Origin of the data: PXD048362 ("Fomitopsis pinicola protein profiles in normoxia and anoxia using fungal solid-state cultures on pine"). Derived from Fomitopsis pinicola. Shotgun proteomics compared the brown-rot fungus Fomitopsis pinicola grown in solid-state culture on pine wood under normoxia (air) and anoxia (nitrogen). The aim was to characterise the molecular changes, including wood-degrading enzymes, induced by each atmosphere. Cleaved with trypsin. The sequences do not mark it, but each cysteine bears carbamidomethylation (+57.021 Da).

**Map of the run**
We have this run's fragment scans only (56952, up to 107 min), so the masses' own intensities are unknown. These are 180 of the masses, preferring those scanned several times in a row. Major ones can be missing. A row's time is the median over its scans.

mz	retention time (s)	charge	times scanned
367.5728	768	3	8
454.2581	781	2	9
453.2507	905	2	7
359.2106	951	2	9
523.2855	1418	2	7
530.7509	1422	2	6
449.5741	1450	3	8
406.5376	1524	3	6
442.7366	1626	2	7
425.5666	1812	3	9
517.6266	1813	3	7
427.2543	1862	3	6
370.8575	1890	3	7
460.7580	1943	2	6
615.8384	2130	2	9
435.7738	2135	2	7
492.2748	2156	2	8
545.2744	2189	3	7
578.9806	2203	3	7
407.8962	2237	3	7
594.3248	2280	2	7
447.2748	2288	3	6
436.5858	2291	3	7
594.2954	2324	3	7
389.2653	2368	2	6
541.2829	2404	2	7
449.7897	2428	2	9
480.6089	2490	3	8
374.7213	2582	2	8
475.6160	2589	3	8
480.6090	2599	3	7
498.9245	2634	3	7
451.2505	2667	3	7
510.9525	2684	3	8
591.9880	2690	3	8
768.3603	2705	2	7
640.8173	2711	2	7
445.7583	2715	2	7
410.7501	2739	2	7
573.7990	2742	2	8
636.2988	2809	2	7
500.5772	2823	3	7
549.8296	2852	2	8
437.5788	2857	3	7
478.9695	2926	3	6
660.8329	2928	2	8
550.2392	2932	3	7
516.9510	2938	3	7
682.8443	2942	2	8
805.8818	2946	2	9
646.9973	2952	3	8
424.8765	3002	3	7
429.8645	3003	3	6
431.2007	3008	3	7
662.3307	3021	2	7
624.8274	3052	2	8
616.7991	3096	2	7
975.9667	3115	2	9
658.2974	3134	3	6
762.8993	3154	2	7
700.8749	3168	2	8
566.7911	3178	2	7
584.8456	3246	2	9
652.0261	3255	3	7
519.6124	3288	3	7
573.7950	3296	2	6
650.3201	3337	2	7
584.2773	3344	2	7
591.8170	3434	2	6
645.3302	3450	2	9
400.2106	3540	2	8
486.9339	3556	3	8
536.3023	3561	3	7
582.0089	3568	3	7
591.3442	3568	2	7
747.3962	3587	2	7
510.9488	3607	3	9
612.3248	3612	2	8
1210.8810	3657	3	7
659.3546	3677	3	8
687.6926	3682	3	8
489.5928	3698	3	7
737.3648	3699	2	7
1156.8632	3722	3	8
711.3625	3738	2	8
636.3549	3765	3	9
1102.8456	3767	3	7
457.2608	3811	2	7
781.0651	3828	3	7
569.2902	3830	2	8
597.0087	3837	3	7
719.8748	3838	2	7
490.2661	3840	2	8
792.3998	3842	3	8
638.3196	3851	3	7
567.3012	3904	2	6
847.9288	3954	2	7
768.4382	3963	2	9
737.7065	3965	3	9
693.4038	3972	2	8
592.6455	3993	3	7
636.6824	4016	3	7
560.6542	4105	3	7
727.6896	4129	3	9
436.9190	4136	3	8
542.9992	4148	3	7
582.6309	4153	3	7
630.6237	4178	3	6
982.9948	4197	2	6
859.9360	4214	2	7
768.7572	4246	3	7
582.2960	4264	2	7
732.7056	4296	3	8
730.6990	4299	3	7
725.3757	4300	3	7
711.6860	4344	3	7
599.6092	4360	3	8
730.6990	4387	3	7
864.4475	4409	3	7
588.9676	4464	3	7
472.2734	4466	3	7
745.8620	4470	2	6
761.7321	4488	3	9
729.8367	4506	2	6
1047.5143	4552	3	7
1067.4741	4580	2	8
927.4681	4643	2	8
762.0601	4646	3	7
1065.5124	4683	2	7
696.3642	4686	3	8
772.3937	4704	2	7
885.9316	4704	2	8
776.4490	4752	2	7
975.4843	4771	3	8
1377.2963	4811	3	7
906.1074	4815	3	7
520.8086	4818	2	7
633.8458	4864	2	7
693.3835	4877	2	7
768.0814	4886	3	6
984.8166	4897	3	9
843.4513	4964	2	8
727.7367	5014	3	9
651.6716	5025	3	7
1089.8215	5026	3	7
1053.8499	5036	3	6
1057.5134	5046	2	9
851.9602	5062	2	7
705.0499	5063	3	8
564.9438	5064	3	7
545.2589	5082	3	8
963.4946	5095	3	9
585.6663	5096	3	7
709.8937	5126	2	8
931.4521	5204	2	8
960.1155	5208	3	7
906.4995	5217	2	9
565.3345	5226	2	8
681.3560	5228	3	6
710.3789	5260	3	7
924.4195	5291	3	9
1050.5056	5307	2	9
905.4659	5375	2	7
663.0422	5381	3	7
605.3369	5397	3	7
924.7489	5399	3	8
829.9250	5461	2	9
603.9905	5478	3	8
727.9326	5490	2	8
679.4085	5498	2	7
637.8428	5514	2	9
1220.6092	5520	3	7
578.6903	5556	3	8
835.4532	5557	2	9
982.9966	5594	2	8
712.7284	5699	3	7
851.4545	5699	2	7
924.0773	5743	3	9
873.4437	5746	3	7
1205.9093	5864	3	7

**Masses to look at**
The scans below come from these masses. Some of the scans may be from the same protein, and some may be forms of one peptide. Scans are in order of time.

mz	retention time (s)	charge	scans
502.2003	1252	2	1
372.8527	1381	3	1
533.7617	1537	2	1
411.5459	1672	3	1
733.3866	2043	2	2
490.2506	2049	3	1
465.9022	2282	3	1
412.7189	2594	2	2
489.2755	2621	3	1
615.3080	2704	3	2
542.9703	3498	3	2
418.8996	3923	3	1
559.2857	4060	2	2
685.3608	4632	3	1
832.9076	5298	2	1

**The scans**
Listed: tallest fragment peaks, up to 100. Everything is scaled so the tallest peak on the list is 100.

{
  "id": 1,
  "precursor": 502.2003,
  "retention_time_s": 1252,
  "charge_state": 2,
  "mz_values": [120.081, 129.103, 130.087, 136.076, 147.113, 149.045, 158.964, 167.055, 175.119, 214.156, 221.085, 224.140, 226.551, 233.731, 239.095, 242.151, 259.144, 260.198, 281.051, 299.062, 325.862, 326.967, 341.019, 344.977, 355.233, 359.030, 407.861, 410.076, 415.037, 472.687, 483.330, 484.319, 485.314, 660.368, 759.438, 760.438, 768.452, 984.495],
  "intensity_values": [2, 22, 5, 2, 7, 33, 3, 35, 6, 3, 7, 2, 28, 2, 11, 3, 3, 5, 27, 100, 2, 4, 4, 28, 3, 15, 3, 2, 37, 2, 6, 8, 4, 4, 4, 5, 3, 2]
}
Assignment: no confident match

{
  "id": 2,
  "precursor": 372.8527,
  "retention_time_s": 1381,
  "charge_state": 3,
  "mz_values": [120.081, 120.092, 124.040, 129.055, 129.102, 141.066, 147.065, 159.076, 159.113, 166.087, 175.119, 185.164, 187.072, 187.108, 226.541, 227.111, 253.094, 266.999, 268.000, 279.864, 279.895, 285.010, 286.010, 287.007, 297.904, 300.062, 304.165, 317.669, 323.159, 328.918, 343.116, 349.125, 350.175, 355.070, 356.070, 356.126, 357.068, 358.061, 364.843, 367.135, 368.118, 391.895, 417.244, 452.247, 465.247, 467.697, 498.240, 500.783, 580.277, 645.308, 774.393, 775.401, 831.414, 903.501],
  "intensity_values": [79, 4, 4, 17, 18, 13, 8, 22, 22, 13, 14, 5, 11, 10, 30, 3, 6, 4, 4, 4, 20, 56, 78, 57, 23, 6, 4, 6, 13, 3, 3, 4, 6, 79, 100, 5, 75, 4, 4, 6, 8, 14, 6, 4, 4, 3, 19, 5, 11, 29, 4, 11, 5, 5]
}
Assignment: GEVSVFGHER (high)
Source protein: Bacterial surface antigen (D15) domain-containing protein (FOMPIDRAFT_1025378, S8DZA4, Fomitopsis schrenkii)
Peak annotations: 120.081 [imm F] | 159.076 [a2] | 175.119 [y1] | 187.072 [b2] | 304.165 [y2] | 323.159 [y5++] | 498.240 [y4] | 645.308 [y5] | 831.414 [y7]

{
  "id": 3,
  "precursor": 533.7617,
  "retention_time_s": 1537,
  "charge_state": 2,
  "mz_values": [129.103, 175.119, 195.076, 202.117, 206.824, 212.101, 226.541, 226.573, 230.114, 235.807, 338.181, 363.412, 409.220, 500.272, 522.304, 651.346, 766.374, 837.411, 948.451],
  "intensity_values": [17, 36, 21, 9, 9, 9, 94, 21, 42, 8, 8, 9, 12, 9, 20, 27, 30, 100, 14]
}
Assignment: TQADELAYR (high)
Source protein: Phosphoacetylglucosamine mutase (FOMPIDRAFT_1141107, S8EFM0, Fomitopsis schrenkii)
Peak annotations: 175.119 [y1] | 202.117 [a2] | 212.101 [b2-H2O] | 230.114 [b2] | 338.181 [y2] | 409.220 [y3] | 522.304 [y4] | 651.346 [y5] | 766.374 [y6] | 837.411 [y7] | 948.451 [y8-NH3]

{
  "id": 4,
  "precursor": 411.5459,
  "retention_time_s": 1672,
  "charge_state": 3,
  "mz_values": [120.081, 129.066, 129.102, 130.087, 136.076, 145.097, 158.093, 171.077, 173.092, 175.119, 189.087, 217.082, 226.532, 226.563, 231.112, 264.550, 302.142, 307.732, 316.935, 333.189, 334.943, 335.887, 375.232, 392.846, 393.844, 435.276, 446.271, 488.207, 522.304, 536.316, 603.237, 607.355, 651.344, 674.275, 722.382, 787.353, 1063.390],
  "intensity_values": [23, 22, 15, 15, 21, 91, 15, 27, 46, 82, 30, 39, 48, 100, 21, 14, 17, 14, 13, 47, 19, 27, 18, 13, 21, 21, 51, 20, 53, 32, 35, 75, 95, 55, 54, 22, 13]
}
Assignment: DTRDDALLGTR (high)
Source protein: Bacterial surface antigen (D15) domain-containing protein (FOMPIDRAFT_1025378, S8DZA4, Fomitopsis schrenkii)
Peak annotations: 158.093 [y1-NH3] | 175.119 [y1] | 189.087 [a2] | 217.082 [b2] | 333.189 [y3] | 446.271 [y4] | 488.207 [b4] | 603.237 [b5] | 674.275 [b6] | 787.353 [b7]

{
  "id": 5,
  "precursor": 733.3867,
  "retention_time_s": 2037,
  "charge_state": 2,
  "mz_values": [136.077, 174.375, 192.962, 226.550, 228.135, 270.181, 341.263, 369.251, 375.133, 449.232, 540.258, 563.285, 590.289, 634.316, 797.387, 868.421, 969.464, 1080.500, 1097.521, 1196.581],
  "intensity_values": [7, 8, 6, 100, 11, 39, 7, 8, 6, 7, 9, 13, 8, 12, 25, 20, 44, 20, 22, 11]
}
Assignment: VGIVQTAYANGGSTK (high)
Source protein: Phosphoacetylglucosamine mutase (FOMPIDRAFT_1141107, S8EFM0, Fomitopsis schrenkii)
Peak annotations: 136.077 [imm Y] | 228.135 [int VQ] | 270.181 [b3] | 369.251 [b4] | 449.232 [y5] | 540.258 [y11-H2O++] | 563.285 [y6] | 590.289 [y12-NH3++] | 634.316 [y7] | 797.387 [y8] | 868.421 [y9] | 969.464 [y10] | 1080.500 [y11-NH3] | 1097.521 [y11] | 1196.581 [y12]

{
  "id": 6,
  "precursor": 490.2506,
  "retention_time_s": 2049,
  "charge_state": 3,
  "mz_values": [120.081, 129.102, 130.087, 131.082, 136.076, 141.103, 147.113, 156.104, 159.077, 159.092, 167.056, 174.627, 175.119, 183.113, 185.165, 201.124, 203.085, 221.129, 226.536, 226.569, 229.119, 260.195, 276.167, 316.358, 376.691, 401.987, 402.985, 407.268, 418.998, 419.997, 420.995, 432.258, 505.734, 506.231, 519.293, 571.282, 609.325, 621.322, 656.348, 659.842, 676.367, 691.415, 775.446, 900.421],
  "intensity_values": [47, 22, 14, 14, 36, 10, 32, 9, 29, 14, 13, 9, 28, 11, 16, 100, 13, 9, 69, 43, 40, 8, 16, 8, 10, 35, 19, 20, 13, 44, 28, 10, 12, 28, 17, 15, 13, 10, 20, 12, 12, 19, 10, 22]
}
Assignment: DLVLQDEHSVSAR (high)
Source protein: Man1/Src1 C-terminal domain-containing protein (FOMPIDRAFT_1034005, S8G769, Fomitopsis schrenkii)
Peak annotations: 175.119 [y1] | 201.124 [a2] | 229.119 [b2] | 432.258 [y4] | 505.734 [y9-H2O++] | 506.231 [y9-NH3++] | 519.293 [y5] | 571.282 [y10++] | 656.348 [y6] | 900.421 [y8]

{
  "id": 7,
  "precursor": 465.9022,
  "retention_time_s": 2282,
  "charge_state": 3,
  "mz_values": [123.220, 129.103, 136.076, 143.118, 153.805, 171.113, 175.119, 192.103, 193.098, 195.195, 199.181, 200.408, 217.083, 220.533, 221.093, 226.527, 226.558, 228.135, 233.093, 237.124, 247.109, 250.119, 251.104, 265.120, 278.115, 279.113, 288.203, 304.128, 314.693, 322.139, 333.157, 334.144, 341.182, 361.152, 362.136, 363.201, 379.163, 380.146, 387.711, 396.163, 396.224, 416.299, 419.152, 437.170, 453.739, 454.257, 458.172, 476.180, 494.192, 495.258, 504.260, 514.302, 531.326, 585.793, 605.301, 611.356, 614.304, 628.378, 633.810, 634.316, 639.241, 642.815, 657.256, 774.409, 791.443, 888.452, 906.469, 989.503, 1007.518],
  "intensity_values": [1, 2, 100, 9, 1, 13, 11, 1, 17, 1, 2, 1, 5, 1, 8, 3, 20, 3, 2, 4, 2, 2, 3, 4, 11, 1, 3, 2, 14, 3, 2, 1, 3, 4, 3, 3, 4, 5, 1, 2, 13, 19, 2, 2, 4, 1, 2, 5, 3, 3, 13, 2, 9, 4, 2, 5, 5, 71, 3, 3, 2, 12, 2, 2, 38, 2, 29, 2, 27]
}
Assignment: unknown
Seems to contain ions of: LGGYTDYPDKLR, charge 3, m/z 466.57; its peaks: 171.113 [b2] | 175.119 [y1] | 228.135 [b3] | 288.203 [y2] | 416.299 [y3] | 531.326 [y4] | 628.378 [y5] | 791.443 [y6] | 906.469 [y7] | 1007.518 [y8]

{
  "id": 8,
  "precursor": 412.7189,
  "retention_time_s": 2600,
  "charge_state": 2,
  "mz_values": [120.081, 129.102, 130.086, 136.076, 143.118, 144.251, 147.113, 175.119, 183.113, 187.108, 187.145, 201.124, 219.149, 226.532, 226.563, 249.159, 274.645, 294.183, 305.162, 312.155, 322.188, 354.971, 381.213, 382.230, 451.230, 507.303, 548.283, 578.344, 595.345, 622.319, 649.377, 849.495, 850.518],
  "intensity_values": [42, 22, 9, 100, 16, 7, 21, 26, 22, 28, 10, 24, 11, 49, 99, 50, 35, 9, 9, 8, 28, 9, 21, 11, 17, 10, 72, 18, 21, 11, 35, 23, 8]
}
Assignment: no confident match

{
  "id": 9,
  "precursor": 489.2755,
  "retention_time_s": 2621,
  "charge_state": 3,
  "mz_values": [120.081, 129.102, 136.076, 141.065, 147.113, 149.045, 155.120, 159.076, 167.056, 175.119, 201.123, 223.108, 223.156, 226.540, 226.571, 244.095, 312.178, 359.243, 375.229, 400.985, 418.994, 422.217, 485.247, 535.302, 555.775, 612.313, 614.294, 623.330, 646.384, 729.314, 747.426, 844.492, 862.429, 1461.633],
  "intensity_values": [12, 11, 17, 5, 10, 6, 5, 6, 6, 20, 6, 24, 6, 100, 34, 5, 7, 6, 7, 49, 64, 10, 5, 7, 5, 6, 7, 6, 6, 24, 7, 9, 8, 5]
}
Assignment: HIGNLSPTASISIR (fairly high)
Source protein: Bacterial surface antigen (D15) domain-containing protein (FOMPIDRAFT_1025378, S8DZA4, Fomitopsis schrenkii)
Peak annotations: 175.119 [y1] | 223.156 [a2] | 375.229 [y3] | 422.217 [b4] | 535.302 [b5] | 646.384 [y6] | 747.426 [y7] | 844.492 [y8]

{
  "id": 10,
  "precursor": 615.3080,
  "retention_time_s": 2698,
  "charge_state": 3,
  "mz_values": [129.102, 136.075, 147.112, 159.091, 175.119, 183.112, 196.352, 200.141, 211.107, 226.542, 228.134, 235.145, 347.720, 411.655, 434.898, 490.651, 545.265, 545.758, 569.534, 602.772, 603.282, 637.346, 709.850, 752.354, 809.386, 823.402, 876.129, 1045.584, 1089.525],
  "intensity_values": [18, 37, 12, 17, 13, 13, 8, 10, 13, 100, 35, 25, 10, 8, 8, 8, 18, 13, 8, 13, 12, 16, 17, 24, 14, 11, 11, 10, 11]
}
Assignment: LNIWLDHEADGNKYR (high)
Source protein: Uncharacterized protein (FOMPIDRAFT_1023270, S8EDQ6, Fomitopsis schrenkii)
Peak annotations: 136.075 [imm Y] | 159.091 [imm W] | 175.119 [y1] | 200.141 [a2] | 211.107 [b2-NH3] | 228.134 [b2] | 545.265 [y9++] | 602.772 [y10++] | 637.346 [y5] | 752.354 [y6] | 823.402 [y7] | 1089.525 [y9]

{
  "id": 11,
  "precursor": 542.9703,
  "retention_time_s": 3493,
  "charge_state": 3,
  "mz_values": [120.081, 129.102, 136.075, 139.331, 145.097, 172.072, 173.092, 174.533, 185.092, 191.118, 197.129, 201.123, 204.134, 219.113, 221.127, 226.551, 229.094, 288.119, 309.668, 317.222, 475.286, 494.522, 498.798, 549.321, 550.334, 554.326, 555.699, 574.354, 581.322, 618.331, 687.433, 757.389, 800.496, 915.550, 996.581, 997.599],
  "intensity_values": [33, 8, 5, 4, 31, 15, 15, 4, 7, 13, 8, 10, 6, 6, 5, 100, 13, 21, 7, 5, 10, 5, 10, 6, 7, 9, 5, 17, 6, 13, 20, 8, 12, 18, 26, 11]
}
Assignment: NGGVTTTPVLHYLVR (fairly high)
Source protein: Phosphoacetylglucosamine mutase (FOMPIDRAFT_1141107, S8EFM0, Fomitopsis schrenkii)
Peak annotations: 136.075 [imm Y] | 172.072 [b2] | 229.094 [b3] | 498.798 [y8++] | 549.321 [y9++] | 550.334 [y4] | 996.581 [y8]

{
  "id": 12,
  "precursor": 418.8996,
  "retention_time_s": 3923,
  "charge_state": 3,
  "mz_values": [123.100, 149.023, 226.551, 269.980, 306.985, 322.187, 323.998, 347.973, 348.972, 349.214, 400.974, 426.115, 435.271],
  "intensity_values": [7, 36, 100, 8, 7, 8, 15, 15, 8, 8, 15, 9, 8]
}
Assignment: TKFTINDLFR (low)
Source protein: Peroxin-3 (DAEQUDRAFT_770534, A0A165KSB3, Daedalea quercina), if the peptide is right
Peak annotations: 322.187 [y2] | 435.271 [y3]

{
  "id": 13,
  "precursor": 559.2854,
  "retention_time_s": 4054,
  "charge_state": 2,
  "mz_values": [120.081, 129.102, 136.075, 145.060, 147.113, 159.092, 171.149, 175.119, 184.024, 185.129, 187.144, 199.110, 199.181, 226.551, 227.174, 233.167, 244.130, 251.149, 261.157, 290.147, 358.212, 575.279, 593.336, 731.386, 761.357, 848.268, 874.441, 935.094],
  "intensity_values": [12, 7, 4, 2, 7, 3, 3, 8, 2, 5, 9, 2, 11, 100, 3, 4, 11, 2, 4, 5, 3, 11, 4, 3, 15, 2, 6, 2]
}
Assignment: SGVLWGLDDR (high)
Source protein: Bacterial surface antigen (D15) domain-containing protein (FOMPIDRAFT_1025378, S8DZA4, Fomitopsis schrenkii)
Peak annotations: 145.060 [b2] | 159.092 [imm W] | 175.119 [y1] | 244.130 [b3] | 290.147 [y2] | 575.279 [y5] | 761.357 [y6] | 874.441 [y7]

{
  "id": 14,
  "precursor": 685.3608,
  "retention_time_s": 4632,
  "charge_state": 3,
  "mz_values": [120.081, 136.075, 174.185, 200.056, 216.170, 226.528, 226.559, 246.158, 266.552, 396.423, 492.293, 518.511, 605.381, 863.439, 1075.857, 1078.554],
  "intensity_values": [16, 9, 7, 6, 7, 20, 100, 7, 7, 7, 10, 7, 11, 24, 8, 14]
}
Assignment: HIGALLQETDIFQNVEAR (fairly high)
Source protein: Bacterial surface antigen (D15) domain-containing protein (FOMPIDRAFT_1025378, S8DZA4, Fomitopsis schrenkii)
Peak annotations: 120.081 [imm F] | 246.158 [y2] | 492.293 [b5] | 605.381 [b6] | 863.439 [y7] | 1078.554 [b10]

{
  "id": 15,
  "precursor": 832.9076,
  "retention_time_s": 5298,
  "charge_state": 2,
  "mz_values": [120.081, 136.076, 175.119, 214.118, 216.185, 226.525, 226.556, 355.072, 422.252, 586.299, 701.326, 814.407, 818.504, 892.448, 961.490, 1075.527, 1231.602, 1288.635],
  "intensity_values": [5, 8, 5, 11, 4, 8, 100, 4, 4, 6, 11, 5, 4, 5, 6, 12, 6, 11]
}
Assignment: VNYGGVNFIDTYFR (high)
Source protein: Probable quinone oxidoreductase (FOMPIDRAFT_160603, S8EJ95, Fomitopsis schrenkii)
Peak annotations: 120.081 [imm F] | 136.076 [imm Y] | 175.119 [y1] | 214.118 [b2] | 586.299 [y4] | 701.326 [y5] | 814.407 [y6] | 961.490 [y7] | 1075.527 [y8] | 1231.602 [y10] | 1288.635 [y11]

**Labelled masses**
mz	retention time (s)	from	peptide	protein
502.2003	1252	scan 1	not assigned	-
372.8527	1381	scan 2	GEVSVFGHER	Bacterial surface antigen (D15) domain-containing protein (S8DZA4)
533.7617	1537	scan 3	TQADELAYR	Phosphoacetylglucosamine mutase (S8EFM0)
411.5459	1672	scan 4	DTRDDALLGTR	Bacterial surface antigen (D15) domain-containing protein (S8DZA4)
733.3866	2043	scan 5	VGIVQTAYANGGSTK	Phosphoacetylglucosamine mutase (S8EFM0)
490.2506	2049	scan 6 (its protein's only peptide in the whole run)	DLVLQDEHSVSAR	Man1/Src1 C-terminal domain-containing protein (S8G769) (rests on one peptide)
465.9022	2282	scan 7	not assigned	-
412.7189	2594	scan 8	not assigned	-
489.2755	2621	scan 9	HIGNLSPTASISIR	Bacterial surface antigen (D15) domain-containing protein (S8DZA4)
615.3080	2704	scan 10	LNIWLDHEADGNKYR	Uncharacterized protein (S8EDQ6)
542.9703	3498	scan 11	NGGVTTTPVLHYLVR	Phosphoacetylglucosamine mutase (S8EFM0)
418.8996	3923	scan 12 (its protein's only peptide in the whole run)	TKFTINDLFR (uncertain)	Peroxin-3 (A0A165KSB3), if the peptide is right (rests on one peptide)
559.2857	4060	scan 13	SGVLWGLDDR	Bacterial surface antigen (D15) domain-containing protein (S8DZA4)
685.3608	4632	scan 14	HIGALLQETDIFQNVEAR	Bacterial surface antigen (D15) domain-containing protein (S8DZA4)
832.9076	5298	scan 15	VNYGGVNFIDTYFR	Probable quinone oxidoreductase (S8EJ95)

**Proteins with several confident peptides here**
- Scans 2, 4, 9, 13 and 14: 5 peptides of Bacterial surface antigen (D15) domain-containing protein (FOMPIDRAFT_1025378, S8DZA4, Fomitopsis schrenkii). These scans cover residues 124-141, 236-245, 284-297, 315-325 and 369-378 of its 512 residues.
- Scans 3, 5 and 11: 3 peptides of Phosphoacetylglucosamine mutase (FOMPIDRAFT_1141107, S8EFM0, Fomitopsis schrenkii). These scans cover residues 158-172, 332-346 and 521-529 of its 550 residues.